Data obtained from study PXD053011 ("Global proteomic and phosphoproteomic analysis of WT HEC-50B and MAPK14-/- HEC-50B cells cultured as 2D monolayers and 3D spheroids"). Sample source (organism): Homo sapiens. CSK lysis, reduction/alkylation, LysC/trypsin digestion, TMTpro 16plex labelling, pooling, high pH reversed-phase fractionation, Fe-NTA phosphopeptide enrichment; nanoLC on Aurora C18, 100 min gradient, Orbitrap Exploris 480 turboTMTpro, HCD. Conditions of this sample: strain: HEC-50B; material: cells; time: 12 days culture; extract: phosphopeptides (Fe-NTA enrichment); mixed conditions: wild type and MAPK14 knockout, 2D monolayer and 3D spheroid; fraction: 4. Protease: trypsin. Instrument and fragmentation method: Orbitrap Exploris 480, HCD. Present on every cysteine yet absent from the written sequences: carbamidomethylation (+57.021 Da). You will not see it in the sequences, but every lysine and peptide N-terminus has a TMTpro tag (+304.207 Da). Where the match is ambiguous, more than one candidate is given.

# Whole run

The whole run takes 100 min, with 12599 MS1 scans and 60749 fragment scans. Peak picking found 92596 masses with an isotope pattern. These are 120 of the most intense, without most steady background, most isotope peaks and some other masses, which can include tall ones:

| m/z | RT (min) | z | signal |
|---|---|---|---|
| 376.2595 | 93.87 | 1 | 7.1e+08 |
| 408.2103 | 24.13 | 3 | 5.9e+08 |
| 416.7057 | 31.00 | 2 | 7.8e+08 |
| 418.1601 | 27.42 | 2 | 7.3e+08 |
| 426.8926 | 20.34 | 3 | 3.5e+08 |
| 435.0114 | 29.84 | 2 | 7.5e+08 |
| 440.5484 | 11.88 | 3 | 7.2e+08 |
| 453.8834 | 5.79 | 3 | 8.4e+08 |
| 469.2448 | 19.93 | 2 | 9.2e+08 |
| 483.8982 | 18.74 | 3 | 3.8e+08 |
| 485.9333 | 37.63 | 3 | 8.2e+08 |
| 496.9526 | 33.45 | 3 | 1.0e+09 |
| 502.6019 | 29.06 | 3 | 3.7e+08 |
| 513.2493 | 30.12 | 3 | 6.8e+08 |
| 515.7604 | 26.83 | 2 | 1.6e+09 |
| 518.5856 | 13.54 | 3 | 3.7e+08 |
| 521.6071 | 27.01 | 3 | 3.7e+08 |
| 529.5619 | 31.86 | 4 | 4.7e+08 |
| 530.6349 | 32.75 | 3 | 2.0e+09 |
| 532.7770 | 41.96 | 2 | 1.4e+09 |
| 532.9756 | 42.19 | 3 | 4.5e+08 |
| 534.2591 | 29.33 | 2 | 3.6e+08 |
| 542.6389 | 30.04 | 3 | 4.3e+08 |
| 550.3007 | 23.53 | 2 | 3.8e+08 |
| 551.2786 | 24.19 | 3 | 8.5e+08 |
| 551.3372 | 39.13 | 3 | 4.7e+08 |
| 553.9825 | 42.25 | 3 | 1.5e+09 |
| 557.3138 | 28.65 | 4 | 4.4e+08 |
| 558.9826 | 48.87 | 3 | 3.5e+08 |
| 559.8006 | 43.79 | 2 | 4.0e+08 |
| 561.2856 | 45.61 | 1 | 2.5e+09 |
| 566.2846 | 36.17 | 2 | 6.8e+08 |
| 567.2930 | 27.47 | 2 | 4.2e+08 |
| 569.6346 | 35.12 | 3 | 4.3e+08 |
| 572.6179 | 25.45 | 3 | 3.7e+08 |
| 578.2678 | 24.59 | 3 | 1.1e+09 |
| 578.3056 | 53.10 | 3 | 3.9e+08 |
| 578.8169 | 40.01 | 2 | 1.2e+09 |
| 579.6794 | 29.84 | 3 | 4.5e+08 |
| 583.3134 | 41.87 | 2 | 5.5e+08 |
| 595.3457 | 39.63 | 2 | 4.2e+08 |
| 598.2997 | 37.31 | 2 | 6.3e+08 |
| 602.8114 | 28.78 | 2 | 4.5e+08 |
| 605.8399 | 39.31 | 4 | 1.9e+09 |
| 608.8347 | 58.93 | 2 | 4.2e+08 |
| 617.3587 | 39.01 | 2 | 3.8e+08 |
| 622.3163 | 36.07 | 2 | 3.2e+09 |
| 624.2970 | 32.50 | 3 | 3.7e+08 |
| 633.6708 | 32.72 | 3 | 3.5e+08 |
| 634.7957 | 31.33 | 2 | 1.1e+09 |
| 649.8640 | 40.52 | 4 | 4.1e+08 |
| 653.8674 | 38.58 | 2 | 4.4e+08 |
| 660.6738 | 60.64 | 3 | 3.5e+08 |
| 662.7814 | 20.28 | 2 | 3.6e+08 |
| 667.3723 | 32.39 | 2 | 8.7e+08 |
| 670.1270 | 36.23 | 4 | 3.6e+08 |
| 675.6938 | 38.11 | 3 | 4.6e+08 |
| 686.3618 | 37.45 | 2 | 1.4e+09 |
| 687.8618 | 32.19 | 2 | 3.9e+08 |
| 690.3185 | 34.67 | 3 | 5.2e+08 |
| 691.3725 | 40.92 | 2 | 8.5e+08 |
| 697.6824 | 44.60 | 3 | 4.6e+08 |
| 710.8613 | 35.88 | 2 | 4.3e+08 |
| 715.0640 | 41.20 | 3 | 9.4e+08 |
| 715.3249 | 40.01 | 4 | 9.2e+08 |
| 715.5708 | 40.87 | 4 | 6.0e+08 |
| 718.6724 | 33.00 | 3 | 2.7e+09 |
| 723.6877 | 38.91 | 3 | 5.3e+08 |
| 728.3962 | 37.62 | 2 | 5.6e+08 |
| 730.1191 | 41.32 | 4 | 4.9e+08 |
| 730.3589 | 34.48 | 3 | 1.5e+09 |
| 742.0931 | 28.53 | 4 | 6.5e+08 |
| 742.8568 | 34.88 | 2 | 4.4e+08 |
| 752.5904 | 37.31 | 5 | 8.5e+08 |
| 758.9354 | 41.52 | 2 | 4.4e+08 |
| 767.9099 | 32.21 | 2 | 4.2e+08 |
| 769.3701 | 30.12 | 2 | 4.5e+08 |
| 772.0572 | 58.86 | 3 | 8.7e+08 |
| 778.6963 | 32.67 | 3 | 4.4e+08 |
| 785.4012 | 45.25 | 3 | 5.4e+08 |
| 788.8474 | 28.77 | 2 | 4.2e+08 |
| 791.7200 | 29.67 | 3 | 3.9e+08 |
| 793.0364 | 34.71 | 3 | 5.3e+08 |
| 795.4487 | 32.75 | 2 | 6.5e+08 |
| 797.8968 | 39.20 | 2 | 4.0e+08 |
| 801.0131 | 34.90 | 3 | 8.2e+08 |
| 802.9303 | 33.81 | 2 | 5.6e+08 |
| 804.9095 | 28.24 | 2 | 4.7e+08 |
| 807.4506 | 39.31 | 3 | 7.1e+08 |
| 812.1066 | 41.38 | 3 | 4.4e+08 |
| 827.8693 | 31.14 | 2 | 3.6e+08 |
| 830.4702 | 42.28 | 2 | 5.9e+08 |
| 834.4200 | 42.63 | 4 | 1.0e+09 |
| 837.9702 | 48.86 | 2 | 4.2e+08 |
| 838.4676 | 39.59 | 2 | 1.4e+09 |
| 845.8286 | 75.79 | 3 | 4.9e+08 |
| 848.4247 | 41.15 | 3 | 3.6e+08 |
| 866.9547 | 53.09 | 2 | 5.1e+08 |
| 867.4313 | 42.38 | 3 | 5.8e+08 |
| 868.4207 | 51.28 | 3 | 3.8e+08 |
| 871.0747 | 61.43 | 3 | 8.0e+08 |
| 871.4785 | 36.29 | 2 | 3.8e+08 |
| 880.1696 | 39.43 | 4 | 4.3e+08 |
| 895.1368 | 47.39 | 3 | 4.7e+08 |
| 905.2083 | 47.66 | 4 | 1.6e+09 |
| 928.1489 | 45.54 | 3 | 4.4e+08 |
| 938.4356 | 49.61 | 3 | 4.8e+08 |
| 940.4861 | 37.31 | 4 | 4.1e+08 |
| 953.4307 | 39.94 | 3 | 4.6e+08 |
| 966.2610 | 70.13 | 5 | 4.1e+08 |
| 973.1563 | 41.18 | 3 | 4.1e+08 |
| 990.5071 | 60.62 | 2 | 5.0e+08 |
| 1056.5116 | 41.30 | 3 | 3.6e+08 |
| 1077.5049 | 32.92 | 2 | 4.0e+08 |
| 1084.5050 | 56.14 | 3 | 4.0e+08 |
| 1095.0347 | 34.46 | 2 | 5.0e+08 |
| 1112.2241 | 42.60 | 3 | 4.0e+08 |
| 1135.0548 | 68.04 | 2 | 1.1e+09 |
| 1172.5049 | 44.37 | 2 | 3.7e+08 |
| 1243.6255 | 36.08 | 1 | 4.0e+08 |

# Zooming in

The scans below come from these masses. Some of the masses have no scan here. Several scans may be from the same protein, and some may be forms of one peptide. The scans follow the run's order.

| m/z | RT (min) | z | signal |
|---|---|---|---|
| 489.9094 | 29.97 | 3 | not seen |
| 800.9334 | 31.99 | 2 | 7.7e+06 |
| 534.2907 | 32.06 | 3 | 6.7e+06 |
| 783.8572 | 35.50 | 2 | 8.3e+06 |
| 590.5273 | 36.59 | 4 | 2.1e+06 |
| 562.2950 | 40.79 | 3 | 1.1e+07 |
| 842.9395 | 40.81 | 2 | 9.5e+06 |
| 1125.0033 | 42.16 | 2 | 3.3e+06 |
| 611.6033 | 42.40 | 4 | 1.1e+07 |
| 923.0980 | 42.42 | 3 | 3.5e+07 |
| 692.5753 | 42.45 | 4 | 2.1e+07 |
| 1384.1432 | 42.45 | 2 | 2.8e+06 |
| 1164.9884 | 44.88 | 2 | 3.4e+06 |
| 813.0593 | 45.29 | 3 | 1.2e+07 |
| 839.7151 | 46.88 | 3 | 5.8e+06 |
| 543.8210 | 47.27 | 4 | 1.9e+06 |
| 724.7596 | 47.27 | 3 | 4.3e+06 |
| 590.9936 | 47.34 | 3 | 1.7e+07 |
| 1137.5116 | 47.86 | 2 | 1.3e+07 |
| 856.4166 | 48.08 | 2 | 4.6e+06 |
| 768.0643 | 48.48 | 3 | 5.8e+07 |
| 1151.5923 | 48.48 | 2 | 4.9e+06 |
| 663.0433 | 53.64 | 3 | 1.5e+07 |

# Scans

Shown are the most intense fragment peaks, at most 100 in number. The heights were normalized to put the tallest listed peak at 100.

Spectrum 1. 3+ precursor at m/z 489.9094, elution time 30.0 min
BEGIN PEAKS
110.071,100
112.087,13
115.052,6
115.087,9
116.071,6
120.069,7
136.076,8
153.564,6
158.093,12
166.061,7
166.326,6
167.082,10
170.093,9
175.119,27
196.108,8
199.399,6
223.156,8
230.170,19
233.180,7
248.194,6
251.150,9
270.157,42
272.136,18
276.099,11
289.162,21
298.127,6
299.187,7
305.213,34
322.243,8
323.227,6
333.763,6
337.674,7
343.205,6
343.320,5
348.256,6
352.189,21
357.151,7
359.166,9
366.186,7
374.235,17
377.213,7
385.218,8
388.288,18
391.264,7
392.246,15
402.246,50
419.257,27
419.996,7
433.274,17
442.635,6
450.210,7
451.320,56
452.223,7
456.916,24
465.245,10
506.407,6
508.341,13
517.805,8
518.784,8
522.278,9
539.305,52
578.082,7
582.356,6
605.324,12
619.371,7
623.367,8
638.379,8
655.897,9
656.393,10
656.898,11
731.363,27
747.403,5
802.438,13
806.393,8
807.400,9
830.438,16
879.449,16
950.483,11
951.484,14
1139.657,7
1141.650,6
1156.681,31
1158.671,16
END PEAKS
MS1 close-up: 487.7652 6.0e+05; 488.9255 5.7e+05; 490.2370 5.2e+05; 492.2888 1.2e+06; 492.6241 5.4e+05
Explained peaks: y1 = 175.119 | y2 = 289.162 | y3 = 402.246 | y4 = 539.305 | y4^2 = 270.157 | y5 = 638.379 | b1 = 419.257 | b3 = 605.324 | y1-NH3 = 158.093 | y2-NH3 = 272.136 | y3-NH3 = 385.218 | y4-NH3 = 522.278 | y8-H3PO4 = 879.449 | y9-H3PO4 = 950.483 | b5-H3PO4 = 731.363 | b6-H3PO4 = 830.438 | a1 = 391.264 | precursor-H3PO4^3 = 456.916 | int. HL-CO = 223.156 | int. HL = 251.150 | imm H = 110.071 | imm R-NH3 = 112.087 | cleaved tag = 305.213 | y9-H3PO4+i = 951.484
Peptide candidates:
- NADS[+79.9663]GVHLNR at M+1: 99%

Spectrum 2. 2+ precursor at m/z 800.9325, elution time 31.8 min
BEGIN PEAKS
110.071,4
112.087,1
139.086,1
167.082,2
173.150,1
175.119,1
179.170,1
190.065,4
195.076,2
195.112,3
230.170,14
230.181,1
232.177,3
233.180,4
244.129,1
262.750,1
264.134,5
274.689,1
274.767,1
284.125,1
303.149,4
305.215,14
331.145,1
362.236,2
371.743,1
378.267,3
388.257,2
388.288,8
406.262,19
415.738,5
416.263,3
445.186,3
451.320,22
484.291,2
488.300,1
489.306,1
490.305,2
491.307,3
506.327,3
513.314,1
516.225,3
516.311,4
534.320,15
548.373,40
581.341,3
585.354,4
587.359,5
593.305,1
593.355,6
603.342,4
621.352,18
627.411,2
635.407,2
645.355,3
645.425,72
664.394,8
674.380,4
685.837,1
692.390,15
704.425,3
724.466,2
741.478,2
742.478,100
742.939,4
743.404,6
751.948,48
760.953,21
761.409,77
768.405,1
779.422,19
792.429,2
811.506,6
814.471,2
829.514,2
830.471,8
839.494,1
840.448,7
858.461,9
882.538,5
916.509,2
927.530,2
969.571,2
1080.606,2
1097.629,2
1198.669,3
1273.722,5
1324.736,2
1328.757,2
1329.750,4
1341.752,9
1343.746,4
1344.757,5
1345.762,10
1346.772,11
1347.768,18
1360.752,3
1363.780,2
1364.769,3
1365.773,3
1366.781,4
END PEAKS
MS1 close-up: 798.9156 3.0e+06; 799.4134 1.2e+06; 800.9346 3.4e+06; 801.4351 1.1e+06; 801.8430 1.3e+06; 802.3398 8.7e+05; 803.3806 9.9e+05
Explained peaks: y1 = 451.320 | y2 = 548.373 | y3 = 645.425 | y4 = 742.478 | y4^2 = 371.743 | b1 = 406.262 | b2 = 534.320 | b3 = 621.352 | b4 = 692.390 | y3-H2O = 627.411 | y4-H2O = 724.466 | y5-H3PO4 = 811.506 | y6-H3PO4 = 882.538 | y7-H3PO4 = 969.571 | y8-H3PO4 = 1097.629 | b2-H2O = 516.311 | b3-H2O = 603.342 | b4-H2O = 674.380 | b5-H3PO4 = 761.409 | b6-H3PO4 = 858.461 | a1 = 378.267 | a2 = 506.327 | a3 = 593.355 | a4 = 664.394 | precursor-H3PO4^2 = 751.948 | int. PP = 195.112 | cleaved tag = 305.215
Peptide candidates:
- TQSAS[+79.9663]PPPK: 99%

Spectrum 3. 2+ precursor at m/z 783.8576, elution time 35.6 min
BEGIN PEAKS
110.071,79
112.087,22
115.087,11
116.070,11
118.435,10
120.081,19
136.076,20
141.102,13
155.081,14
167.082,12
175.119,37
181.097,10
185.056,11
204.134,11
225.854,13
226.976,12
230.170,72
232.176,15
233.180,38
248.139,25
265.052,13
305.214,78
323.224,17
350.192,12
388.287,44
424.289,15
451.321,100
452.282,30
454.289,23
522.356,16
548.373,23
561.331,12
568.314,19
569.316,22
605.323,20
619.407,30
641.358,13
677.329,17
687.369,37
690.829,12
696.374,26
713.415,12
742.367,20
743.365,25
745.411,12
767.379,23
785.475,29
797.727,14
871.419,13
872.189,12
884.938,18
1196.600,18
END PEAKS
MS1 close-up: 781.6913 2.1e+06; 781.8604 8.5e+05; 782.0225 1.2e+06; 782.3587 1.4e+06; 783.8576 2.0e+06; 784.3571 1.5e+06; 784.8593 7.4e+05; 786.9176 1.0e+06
Explained peaks: no assignments
Peptide candidates: none found

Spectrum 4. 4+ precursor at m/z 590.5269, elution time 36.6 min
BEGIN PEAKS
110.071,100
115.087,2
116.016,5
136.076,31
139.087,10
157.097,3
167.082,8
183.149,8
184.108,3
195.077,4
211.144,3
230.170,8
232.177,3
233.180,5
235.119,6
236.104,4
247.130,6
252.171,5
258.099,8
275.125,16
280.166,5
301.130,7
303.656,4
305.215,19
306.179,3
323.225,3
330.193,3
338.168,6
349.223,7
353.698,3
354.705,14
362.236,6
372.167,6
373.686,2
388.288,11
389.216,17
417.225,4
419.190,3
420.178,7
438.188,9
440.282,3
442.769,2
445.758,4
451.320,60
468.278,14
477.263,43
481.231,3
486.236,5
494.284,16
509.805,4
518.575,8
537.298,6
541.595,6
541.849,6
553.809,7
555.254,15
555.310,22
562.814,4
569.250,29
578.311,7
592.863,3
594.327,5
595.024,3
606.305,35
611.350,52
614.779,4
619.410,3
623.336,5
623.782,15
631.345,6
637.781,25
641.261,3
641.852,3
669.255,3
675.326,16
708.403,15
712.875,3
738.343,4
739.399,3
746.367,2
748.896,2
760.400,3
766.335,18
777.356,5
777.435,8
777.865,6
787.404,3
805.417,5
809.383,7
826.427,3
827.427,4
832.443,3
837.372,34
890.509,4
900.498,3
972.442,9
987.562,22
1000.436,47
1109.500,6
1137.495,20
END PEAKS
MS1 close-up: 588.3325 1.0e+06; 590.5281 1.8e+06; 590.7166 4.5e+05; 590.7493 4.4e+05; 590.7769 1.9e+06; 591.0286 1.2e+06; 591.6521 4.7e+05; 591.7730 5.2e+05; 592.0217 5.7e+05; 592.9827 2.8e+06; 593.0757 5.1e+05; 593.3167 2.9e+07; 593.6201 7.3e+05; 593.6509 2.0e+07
Explained peaks: y1 = 451.320 | y2 = 611.350 | y2^2 = 306.179 | y3 = 708.403 | y3^2 = 354.705 | b1 = 362.236 | b2 = 477.263 | b3 = 606.305 | b4 = 766.335 | b5 = 837.372 | b6 = 1000.436 | b7 = 1137.495 | b7^2 = 569.250 | b8^2 = 637.781 | y2-NH3 = 594.327 | y4-H3PO4^2 = 389.216 | y5-H3PO4 = 890.509 | y5-H3PO4^2 = 445.758 | y5-NH3^2 = 486.236 | y6-H3PO4 = 987.562 | y6-H3PO4^2 = 494.284 | y7-H3PO4^2 = 562.814 | y8-H3PO4^2 = 631.345 | y9-H3PO4^2 = 712.875 | b11-H3PO4^2 = 777.356 | a3 = 578.311 | a4 = 738.343 | a5 = 809.383 | a6 = 972.442 | a7 = 1109.500 | int. PI-CO = 183.149 | int. PI = 211.144 | int. HP = 235.119 | int. HH-CO = 247.130 | int. HH = 275.125 | int. YH = 301.130 | int. AYH = 372.167 | int. YHH = 438.188 | imm H = 110.071 | imm Y = 136.076 | cleaved tag = 305.215 | b11-H3PO4^2+i = 777.865
Peptide candidates:
- GDECAYHHPIS[+79.9663]PCK: 99%

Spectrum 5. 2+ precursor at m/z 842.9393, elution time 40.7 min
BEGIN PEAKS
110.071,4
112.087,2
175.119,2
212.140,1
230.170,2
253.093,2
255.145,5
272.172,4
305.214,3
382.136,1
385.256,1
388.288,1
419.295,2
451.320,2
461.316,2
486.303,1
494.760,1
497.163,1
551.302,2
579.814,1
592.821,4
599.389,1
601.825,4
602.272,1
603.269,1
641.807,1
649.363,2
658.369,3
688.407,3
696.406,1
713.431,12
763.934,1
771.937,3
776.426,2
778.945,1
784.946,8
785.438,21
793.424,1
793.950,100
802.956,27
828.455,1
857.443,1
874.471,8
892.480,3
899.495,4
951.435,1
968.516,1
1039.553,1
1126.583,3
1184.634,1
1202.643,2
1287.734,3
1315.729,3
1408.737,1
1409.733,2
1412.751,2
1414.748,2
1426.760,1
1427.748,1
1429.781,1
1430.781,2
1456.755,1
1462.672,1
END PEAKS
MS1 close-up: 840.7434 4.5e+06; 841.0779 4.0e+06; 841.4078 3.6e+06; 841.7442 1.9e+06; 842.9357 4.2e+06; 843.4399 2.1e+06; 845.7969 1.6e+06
Explained peaks: y1 = 175.119 | y2 = 272.172 | y3 = 385.256 | y4 = 486.303 | y5 = 599.389 | y6 = 713.431 | y7 = 828.455 | y8 = 899.495 | b1 = 461.316 | y2-NH3 = 255.145 | y6-NH3 = 696.406 | y9-H3PO4 = 968.516 | y10-H3PO4 = 1039.553 | y11-H3PO4 = 1126.583 | b4-H3PO4 = 688.407 | b6-H3PO4 = 874.471 | b7-H3PO4^2 = 494.760 | b8-H3PO4^2 = 551.302 | b9-H3PO4 = 1202.643 | b9-H3PO4^2 = 601.825 | b9-H2O^2 = 641.807 | b10-H3PO4 = 1315.729 | b10-H3PO4^2 = 658.369 | precursor-H3PO4^2 = 793.950 | imm R-NH3 = 112.087 | cleaved tag = 305.214
Peptide candidates:
- RSAS[+79.9663]ADNLTLPR: 95%

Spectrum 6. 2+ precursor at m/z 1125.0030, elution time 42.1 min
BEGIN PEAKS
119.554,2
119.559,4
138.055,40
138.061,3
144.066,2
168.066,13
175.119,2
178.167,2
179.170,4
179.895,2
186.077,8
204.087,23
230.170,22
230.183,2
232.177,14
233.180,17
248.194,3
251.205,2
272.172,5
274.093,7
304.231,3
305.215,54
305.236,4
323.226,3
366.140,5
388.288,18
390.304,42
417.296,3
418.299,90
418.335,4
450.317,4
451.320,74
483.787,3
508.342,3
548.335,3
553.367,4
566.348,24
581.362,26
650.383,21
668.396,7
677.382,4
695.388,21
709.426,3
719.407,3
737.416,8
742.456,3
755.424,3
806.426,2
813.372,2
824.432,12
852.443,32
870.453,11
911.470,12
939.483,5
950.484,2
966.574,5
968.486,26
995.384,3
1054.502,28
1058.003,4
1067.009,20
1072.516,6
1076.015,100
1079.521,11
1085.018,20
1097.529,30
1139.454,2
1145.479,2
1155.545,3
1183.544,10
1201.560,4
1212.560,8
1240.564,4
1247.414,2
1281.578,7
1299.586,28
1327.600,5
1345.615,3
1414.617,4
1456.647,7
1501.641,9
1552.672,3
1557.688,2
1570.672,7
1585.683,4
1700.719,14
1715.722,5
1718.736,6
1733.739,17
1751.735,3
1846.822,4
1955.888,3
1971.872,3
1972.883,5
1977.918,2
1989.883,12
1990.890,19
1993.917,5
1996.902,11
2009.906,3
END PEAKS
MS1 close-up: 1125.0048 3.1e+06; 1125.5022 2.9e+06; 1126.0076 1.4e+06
Explained peaks: y1 = 451.320 | y2 = 566.348 | y3 = 695.388 | y4 = 824.432 | y5 = 911.470 | y6 = 968.486 | y7 = 1097.529 | y8 = 1212.560 | b1 = 418.299 | b2 = 581.362 | b3 = 668.396 | b4 = 755.424 | b5 = 870.453 | y2-H2O = 548.335 | y3-H2O = 677.382 | y4-H2O = 806.426 | y6-H2O = 950.484 | y7-H2O = 1079.521 | y9-H3PO4 = 1281.578 | y12-H3PO4 = 1570.672 | y13-H3PO4 = 1733.739 | b3-H2O = 650.383 | b4-H2O = 737.416 | b5-H2O = 852.443 | b6-H3PO4 = 939.483 | b7-H3PO4 = 1054.502 | b8-H3PO4 = 1183.544 | b9-H3PO4 = 1240.564 | b10-H3PO4 = 1327.600 | b11-H3PO4 = 1456.647 | b12-H3PO4 = 1585.683 | b13-H3PO4 = 1700.719 | a1 = 390.304 | a2 = 553.367 | precursor-H3PO4^2 = 1076.015 | cleaved tag = 305.215
Peptide candidates:
- IYSSDS[+79.9663]DEGSEEDK: 60%
- IYSS[+79.9663]DSDEGSEEDK: 20%
- IYS[+79.9663]SDSDEGSEEDK: 20%

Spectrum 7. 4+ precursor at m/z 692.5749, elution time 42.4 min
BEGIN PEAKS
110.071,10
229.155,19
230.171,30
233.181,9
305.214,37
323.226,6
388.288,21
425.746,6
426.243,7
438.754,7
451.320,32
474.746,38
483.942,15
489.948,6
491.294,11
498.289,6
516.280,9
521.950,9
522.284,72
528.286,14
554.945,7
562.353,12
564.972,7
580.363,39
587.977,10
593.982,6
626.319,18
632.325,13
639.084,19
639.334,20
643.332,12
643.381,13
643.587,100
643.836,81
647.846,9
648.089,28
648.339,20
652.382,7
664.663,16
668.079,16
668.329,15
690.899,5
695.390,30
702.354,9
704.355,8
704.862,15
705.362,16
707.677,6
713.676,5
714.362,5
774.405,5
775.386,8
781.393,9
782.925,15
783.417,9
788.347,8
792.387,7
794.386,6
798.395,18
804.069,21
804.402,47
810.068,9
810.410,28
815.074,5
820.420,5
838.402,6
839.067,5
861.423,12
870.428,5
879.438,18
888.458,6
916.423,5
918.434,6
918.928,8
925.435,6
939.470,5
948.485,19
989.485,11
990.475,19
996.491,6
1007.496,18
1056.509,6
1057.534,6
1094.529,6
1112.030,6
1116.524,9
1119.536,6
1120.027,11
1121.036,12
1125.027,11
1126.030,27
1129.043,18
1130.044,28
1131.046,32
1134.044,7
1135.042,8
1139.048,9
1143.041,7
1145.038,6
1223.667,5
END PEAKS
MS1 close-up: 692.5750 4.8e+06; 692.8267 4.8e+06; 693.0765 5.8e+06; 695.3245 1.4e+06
Explained peaks: y1 = 451.320 | y2 = 580.363 | y3 = 695.390 | y4 = 810.410 | b1 = 491.294 | b5 = 948.485 | b5^2 = 474.746 | b6^2 = 690.899 | b7^2 = 774.405 | b8^3 = 554.945 | y2-H2O = 562.353 | y5-H3PO4 = 879.438 | y6-H3PO4 = 1007.496 | y9-H3PO4^2 = 861.423 | y10-H3PO4^2 = 918.928 | b8-H3PO4^2 = 782.925 | precursor-H3PO4^4 = 668.079 | cleaved tag = 305.214 | precursor-H3PO4^4+i = 668.329
Peptide candidates:
- WGREDKS[+79.9663]DQS[+79.9663]DDEK: 99%

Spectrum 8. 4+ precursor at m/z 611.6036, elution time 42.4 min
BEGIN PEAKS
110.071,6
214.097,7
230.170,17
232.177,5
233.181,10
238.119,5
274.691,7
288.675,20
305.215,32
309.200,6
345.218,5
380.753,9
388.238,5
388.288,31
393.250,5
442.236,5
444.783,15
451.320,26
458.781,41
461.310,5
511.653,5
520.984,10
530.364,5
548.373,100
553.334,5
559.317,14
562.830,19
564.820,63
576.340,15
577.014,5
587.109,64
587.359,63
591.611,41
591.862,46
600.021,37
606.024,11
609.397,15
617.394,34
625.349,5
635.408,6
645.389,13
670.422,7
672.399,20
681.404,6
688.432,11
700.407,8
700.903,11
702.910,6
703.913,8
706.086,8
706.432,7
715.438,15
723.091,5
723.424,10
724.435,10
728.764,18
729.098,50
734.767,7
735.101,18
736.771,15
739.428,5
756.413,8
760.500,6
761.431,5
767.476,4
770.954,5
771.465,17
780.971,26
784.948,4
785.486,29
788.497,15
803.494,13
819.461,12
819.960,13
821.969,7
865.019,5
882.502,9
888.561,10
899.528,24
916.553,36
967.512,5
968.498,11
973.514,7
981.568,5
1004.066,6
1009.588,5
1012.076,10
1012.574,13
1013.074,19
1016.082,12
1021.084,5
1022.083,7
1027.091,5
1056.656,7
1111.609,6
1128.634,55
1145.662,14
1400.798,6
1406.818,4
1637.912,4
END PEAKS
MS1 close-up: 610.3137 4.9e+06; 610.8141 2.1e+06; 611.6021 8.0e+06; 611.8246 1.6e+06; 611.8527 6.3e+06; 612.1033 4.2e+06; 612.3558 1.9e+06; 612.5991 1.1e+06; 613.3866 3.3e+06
Explained peaks: y1 = 451.320 | y2 = 548.373 | y2^2 = 274.691 | y5^2 = 442.236 | b2 = 576.340 | b2^2 = 288.675 | b3^2 = 345.218 | b4 = 788.497 | b5 = 916.553 | b5^2 = 458.781 | b7 = 1128.634 | b7^2 = 564.820 | b8^2 = 780.971 | b8^3 = 520.984 | b9^3 = 553.334 | b10^2 = 865.019 | b10^3 = 577.014 | y2-H2O = 530.364 | y3-H3PO4 = 617.394 | y3-H3PO4^2 = 309.200 | y4-H3PO4 = 688.432 | y5-H3PO4 = 785.486 | y5-H3PO4^2 = 393.250 | y6-H3PO4^2 = 609.397 | y8-H3PO4^2 = 715.438 | b2-NH3 = 559.317 | b3-NH3 = 672.399 | b4-NH3 = 771.465 | b5-NH3 = 899.528 | b7-NH3 = 1111.609 | a4 = 760.500 | a5 = 888.561 | precursor-H3PO4^4 = 587.109 | int. PDK = 645.389 | cleaved tag = 305.215 | precursor-H3PO4^4+i = 587.359
Peptide candidates:
- RDLVQPDKPAS[+79.9663]PK: 99%

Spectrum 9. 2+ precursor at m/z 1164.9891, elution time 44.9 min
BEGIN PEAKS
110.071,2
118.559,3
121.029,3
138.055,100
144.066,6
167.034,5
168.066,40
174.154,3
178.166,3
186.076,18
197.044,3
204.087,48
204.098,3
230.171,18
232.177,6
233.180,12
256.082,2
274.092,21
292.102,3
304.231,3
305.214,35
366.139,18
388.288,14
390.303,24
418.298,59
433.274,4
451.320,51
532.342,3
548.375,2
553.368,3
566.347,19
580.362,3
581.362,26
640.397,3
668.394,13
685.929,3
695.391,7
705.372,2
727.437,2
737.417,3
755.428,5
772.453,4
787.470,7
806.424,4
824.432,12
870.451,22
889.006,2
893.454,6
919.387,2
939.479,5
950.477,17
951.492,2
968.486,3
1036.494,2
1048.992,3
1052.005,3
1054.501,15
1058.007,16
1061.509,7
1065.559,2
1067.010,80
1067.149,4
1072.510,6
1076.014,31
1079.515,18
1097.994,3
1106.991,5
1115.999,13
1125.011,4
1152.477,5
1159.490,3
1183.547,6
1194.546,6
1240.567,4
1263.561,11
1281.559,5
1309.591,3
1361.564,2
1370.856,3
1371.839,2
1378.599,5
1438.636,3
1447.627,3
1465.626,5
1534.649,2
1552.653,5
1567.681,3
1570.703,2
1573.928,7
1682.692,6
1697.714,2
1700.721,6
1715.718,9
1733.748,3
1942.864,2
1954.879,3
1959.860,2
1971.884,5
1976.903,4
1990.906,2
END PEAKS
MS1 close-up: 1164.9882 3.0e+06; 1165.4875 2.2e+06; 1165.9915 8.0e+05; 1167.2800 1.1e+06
Explained peaks: y1 = 451.320 | y2 = 566.347 | y3 = 695.391 | y4 = 824.432 | b1 = 418.298 | b2 = 581.362 | b3 = 668.394 | b4 = 755.428 | b5 = 870.451 | b7 = 1152.477 | y4-H2O = 806.424 | y5-H3PO4 = 893.454 | y6-H3PO4 = 950.477 | y7-H3PO4 = 1079.515 | y7-H2O = 1159.490 | y8-H3PO4 = 1194.546 | b4-H2O = 737.417 | b6-H3PO4 = 939.479 | b7-H3PO4 = 1054.501 | b8-H3PO4 = 1183.547 | b9-H3PO4 = 1240.567 | a1 = 390.303 | a2 = 553.368 | a3 = 640.397 | precursor-H3PO4^2 = 1115.999 | cleaved tag = 305.214
Peptide candidates:
- IYSSDS[+79.9663]DEGS[+79.9663]EEDK: 99%

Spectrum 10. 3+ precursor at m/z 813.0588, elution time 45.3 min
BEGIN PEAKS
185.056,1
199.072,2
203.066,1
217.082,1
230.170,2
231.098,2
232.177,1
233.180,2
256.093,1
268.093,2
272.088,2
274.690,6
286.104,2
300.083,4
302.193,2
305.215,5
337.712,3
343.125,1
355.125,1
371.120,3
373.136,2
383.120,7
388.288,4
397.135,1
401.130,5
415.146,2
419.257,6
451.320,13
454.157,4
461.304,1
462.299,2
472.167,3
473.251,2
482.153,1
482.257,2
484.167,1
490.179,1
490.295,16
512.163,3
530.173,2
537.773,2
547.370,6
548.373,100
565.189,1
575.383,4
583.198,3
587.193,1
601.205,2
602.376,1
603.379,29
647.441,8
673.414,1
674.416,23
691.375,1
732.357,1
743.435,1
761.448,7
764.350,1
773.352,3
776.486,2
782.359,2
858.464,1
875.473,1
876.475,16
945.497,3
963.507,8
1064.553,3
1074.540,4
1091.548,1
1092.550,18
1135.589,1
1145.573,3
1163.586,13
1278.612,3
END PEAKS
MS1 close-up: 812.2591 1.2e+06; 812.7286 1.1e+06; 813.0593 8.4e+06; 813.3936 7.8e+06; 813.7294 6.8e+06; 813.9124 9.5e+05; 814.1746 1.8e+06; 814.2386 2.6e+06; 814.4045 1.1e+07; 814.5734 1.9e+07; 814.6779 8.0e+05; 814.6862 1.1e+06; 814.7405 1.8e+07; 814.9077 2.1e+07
Explained peaks: y1 = 451.320 | y2 = 548.373 | y2^2 = 274.690 | y3 = 647.441 | y4 = 776.486 | b1 = 419.257 | b2 = 490.295 | b3 = 603.379 | b4 = 674.416 | b5 = 761.448 | b6 = 876.475 | b7 = 963.507 | b8 = 1092.550 | b9 = 1163.586 | b10 = 1278.612 | y11-H3PO4^2 = 732.357 | b5-H2O = 743.435 | b6-H2O = 858.464 | b7-H2O = 945.497 | b8-H2O = 1074.540 | b9-H2O = 1145.573 | a2 = 462.299 | a3 = 575.383 | a8 = 1064.553 | a9 = 1135.589 | int. SD-H2O = 185.056 | int. SE-H2O = 199.072 | int. SD = 203.066 | int. SE = 217.082 | int. TE = 231.098 | cleaved tag = 305.215
Peptide candidates:
- NAIASDSEADS[+79.9663]DTEVPK: 65%
- NAIASDSEADSDT[+79.9663]EVPK: 35%

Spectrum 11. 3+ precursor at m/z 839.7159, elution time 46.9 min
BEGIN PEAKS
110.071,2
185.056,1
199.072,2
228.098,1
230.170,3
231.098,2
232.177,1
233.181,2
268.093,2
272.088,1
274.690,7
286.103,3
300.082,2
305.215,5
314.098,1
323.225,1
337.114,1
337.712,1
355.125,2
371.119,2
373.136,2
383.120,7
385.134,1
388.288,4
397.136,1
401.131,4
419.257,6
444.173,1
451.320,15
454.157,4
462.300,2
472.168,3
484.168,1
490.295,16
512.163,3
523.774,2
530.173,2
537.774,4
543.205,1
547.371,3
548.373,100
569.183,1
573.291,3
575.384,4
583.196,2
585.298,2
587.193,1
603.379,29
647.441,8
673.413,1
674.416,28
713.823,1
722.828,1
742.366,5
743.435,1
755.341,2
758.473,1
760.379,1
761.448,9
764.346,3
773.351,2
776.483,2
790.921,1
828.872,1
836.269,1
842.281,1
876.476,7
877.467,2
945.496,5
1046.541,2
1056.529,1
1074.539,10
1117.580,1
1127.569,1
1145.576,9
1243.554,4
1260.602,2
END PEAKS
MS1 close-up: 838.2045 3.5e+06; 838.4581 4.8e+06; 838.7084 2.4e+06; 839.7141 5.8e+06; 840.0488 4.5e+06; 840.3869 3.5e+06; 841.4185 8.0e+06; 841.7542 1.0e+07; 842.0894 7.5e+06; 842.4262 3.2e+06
Explained peaks: y1 = 451.320 | y2 = 548.373 | y2^2 = 274.690 | y3 = 647.441 | y4 = 776.483 | b1 = 419.257 | b2 = 490.295 | b3 = 603.379 | b4 = 674.416 | b5 = 761.448 | b6 = 876.476 | b9 = 1243.554 | y4-H2O = 758.473 | b5-H2O = 743.435 | b7-H3PO4 = 945.496 | b8-H3PO4 = 1074.539 | b9-H3PO4 = 1145.576 | b10-H3PO4 = 1260.602 | a2 = 462.300 | a3 = 575.384 | int. TE = 231.098 | cleaved tag = 305.215
Peptide candidates:
- NAIASDS[+79.9663]EADS[+79.9663]DTEVPK: 70%
- NAIASDS[+79.9663]EADSDT[+79.9663]EVPK: 30%

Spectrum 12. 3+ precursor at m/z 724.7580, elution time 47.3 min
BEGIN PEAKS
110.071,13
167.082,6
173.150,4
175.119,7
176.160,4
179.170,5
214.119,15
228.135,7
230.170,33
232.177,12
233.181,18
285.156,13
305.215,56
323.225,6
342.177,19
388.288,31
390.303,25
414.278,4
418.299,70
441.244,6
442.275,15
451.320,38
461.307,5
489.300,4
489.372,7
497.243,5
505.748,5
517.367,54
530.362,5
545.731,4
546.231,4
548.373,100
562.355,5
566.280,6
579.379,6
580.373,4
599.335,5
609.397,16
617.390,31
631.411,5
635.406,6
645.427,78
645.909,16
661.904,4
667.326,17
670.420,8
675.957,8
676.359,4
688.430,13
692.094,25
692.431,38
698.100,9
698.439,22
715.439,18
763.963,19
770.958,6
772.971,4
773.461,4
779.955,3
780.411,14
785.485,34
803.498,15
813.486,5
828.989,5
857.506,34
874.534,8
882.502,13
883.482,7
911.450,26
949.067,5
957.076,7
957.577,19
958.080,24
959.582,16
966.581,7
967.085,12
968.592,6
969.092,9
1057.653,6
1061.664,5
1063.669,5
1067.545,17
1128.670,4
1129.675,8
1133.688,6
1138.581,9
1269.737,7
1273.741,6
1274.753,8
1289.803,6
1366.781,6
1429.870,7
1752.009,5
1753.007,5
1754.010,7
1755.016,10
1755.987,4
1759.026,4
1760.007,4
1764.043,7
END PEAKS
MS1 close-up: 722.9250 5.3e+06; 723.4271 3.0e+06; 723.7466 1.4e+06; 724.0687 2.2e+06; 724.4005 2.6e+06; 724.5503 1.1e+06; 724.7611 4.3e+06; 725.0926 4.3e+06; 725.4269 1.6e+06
Relative to scan 8, the neutral mass is about 271.13 Da lighter. Recurring here: that scan's y1 and y2. Moved by the same mass: that scan's b4 to 517.367 (b2 here), b5 to 645.427 (b3 here), b7 to 857.506 (b5 here).
Explained peaks: y1 = 451.320 | y2 = 548.373 | b1 = 418.299 | b2 = 517.367 | b3 = 645.427 | b5 = 857.506 | b6 = 1289.803 | y2-H2O = 530.362 | y3-H3PO4 = 617.390 | y4-H3PO4 = 688.430 | y5-H3PO4 = 785.485 | y6-H3PO4^2 = 609.397 | y8-H3PO4 = 1429.870 | y8-H3PO4^2 = 715.439 | b9-H3PO4^2 = 763.963 | a1 = 390.303 | a2 = 489.372 | precursor-H3PO4^3 = 692.094 | int. VQ = 228.135 | cleaved tag = 305.215 | precursor-H3PO4^3+i = 692.431
Peptide candidates:
- LVQPDKPAS[+79.9663]PK: 99%

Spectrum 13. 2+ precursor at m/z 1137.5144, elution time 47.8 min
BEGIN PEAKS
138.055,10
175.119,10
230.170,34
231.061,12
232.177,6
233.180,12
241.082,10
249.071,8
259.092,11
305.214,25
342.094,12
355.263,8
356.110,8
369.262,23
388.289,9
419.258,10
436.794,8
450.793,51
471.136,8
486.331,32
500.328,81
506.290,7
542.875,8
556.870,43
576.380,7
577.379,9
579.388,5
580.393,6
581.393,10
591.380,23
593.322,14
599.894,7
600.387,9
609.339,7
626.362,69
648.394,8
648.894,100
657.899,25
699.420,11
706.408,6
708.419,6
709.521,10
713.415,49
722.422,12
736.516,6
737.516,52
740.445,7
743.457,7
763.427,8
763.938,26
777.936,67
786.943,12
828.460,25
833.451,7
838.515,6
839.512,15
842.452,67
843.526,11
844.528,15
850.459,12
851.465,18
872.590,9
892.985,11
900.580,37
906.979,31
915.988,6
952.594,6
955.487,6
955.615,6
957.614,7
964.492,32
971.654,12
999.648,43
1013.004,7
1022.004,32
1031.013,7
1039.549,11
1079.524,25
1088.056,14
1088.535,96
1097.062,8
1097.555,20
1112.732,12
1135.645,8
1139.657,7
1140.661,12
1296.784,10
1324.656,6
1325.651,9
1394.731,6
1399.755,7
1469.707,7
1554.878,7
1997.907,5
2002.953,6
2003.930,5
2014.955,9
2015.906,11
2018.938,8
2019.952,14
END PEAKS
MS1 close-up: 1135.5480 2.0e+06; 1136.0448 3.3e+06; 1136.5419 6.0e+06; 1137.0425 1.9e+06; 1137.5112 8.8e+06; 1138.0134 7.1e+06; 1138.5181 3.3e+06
Explained peaks: y2 = 249.071 | b1 = 737.516 | b2 = 900.580 | b3 = 999.648 | b4 = 1112.732 | y2-H2O = 231.061 | b6-H3PO4 = 1296.784 | b6-H3PO4^2 = 648.894 | b7-H3PO4^2 = 713.415 | b8-H3PO4 = 1554.878 | b8-H3PO4^2 = 777.936 | b9-H3PO4^2 = 842.452 | b10-H3PO4^2 = 906.979 | b11-H3PO4^2 = 964.492 | b12-H3PO4^2 = 1022.004 | a1 = 709.521 | a2 = 872.590 | a3 = 971.654 | cleaved tag = 305.214
Peptide candidates:
- KYVIS[+79.9663]DEEEEDDD: 99%

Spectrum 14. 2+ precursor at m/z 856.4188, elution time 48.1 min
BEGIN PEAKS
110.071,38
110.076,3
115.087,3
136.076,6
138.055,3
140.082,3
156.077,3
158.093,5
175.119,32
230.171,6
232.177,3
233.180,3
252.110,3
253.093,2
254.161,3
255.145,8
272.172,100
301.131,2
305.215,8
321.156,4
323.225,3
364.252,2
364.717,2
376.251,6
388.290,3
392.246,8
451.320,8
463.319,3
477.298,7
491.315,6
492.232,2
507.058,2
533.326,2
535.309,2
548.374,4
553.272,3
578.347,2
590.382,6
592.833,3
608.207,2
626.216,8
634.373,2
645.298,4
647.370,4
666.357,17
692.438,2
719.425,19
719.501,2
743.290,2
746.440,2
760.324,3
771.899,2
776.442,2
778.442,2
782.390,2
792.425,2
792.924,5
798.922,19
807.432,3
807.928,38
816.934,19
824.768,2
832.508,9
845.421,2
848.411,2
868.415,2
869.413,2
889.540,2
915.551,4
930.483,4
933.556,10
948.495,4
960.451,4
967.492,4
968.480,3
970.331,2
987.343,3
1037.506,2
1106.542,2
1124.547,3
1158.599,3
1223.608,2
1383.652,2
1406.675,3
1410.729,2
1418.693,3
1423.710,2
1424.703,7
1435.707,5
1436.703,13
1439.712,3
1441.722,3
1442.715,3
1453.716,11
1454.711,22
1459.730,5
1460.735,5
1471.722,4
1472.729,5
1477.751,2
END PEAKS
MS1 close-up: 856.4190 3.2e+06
Explained peaks: y1 = 175.119 | y4 = 553.272 | y5 = 666.357 | y7 = 868.415 | y8 = 967.492 | b1 = 392.246 | b2 = 491.315 | b3 = 578.347 | y1-NH3 = 158.093 | y2-NH3 = 321.156 | b4-H3PO4 = 647.370 | b5-H3PO4 = 746.440 | b7-H3PO4 = 948.495 | a1 = 364.252 | a2 = 463.319 | precursor-H3PO4^2 = 807.432 | imm Y = 136.076 | cleaved tag = 305.215 | y7+i = 869.413
Peptide candidates:
- SVSS[+79.9663]VSDISQYR: 95%

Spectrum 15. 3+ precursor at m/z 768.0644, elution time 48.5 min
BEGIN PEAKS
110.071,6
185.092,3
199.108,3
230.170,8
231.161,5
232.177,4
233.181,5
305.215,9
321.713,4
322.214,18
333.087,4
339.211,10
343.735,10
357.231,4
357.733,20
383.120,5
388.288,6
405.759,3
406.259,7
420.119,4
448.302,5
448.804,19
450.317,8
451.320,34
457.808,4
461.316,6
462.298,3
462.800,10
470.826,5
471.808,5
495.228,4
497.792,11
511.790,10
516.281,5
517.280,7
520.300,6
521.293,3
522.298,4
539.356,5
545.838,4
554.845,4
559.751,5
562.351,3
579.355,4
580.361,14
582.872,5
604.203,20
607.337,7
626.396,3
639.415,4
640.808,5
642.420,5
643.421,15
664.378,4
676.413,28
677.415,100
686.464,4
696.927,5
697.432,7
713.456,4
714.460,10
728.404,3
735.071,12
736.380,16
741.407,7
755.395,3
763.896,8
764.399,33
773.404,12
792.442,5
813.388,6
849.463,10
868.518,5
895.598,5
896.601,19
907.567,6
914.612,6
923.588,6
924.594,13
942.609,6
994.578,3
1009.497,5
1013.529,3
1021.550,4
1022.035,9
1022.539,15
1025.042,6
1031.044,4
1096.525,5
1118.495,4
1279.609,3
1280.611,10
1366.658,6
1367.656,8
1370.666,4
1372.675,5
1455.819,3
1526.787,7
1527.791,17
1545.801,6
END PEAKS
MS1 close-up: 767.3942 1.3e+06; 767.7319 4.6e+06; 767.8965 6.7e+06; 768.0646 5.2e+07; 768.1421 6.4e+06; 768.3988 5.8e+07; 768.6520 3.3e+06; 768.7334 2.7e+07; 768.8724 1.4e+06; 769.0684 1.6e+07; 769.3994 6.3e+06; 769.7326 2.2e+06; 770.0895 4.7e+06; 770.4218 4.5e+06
Explained peaks: y1 = 451.320 | y2 = 580.361 | y3 = 677.415 | y3^2 = 339.211 | y4 = 792.442 | y5 = 849.463 | y6 = 1009.497 | y7 = 1096.525 | y9 = 1280.611 | y9^2 = 640.808 | b1 = 461.316 | b1^2 = 231.161 | b6^2 = 511.790 | b12^2 = 813.388 | y2-H2O = 562.351 | b3-H3PO4 = 643.421 | b3-H3PO4^2 = 322.214 | b4-H3PO4 = 714.460 | b4-H3PO4^2 = 357.733 | b5-H3PO4^2 = 406.259 | b6-H3PO4 = 924.594 | b6-H3PO4^2 = 462.800 | b8-H3PO4^2 = 554.845 | b12-H3PO4 = 1527.791 | b12-H3PO4^2 = 764.399 | int. PS = 185.092 | int. CGD = 333.087 | int. SCGD = 420.119 | int. PSSCGD = 604.203 | cleaved tag = 305.215
Peptide candidates:
- RLS[+79.9663]APLPSSCGDPEK: 99%

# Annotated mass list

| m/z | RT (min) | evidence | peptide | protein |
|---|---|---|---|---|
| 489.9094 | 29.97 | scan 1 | NADS[+79.9663]GVHLNR at M+1 | ZC3H14 |
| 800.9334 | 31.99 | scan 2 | TQSAS[+79.9663]PPPK | L1RE1 |
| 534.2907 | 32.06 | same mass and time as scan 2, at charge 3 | TQSAS[+79.9663]PPPK | L1RE1 |
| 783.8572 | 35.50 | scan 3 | unassigned | - |
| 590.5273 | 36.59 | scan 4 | GDECAYHHPIS[+79.9663]PCK | ZC3H14 |
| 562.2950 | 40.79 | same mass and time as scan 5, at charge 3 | RSAS[+79.9663]ADNLTLPR | CCNY |
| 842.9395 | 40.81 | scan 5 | RSAS[+79.9663]ADNLTLPR | CCNY |
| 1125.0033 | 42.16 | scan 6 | IYSSDS[+79.9663]DEGSEEDK (site uncertain) | LEO1 |
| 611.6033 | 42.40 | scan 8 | RDLVQPDKPAS[+79.9663]PK | ZC3H14 |
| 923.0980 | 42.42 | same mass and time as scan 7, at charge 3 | WGREDKS[+79.9663]DQS[+79.9663]DDEK | LEO1 |
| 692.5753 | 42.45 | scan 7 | WGREDKS[+79.9663]DQS[+79.9663]DDEK | LEO1 |
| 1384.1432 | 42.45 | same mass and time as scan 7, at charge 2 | WGREDKS[+79.9663]DQS[+79.9663]DDEK | LEO1 |
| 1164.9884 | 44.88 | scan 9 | IYSSDS[+79.9663]DEGS[+79.9663]EEDK | LEO1 |
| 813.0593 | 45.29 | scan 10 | NAIASDSEADS[+79.9663]DTEVPK (site uncertain) | LEO1 |
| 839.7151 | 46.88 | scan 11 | NAIASDS[+79.9663]EADS[+79.9663]DTEVPK (site uncertain) | LEO1 |
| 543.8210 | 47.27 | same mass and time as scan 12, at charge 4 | LVQPDKPAS[+79.9663]PK | ZC3H14 |
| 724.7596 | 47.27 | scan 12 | LVQPDKPAS[+79.9663]PK | ZC3H14 |
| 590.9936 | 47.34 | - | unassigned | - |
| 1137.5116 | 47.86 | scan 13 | KYVIS[+79.9663]DEEEEDDD | LEO1 |
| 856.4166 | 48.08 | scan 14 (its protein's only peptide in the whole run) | SVSS[+79.9663]VSDISQYR | EPS8 (rests on one peptide) |
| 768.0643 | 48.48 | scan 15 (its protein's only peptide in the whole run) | RLS[+79.9663]APLPSSCGDPEK | RNF31 (rests on one peptide) |
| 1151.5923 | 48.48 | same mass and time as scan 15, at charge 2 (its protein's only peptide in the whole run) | RLS[+79.9663]APLPSSCGDPEK | RNF31 (rests on one peptide) |
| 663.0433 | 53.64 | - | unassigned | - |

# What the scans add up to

- Scans 1, 4, 8 and 12: 4 peptides of Zinc finger CCCH domain-containing protein 14 (ZC3H14, Q6PJT7). These scans cover residues 222-231, 505-517 and 610-623 of its 736 residues.
- Scans 6, 7, 9, 10, 11 and 13: 4 peptides of RNA polymerase-associated protein LEO1 (LEO1, Q8WVC0). These scans cover residues 145-158, 290-306, 605-618 and 654-666 of its 666 residues.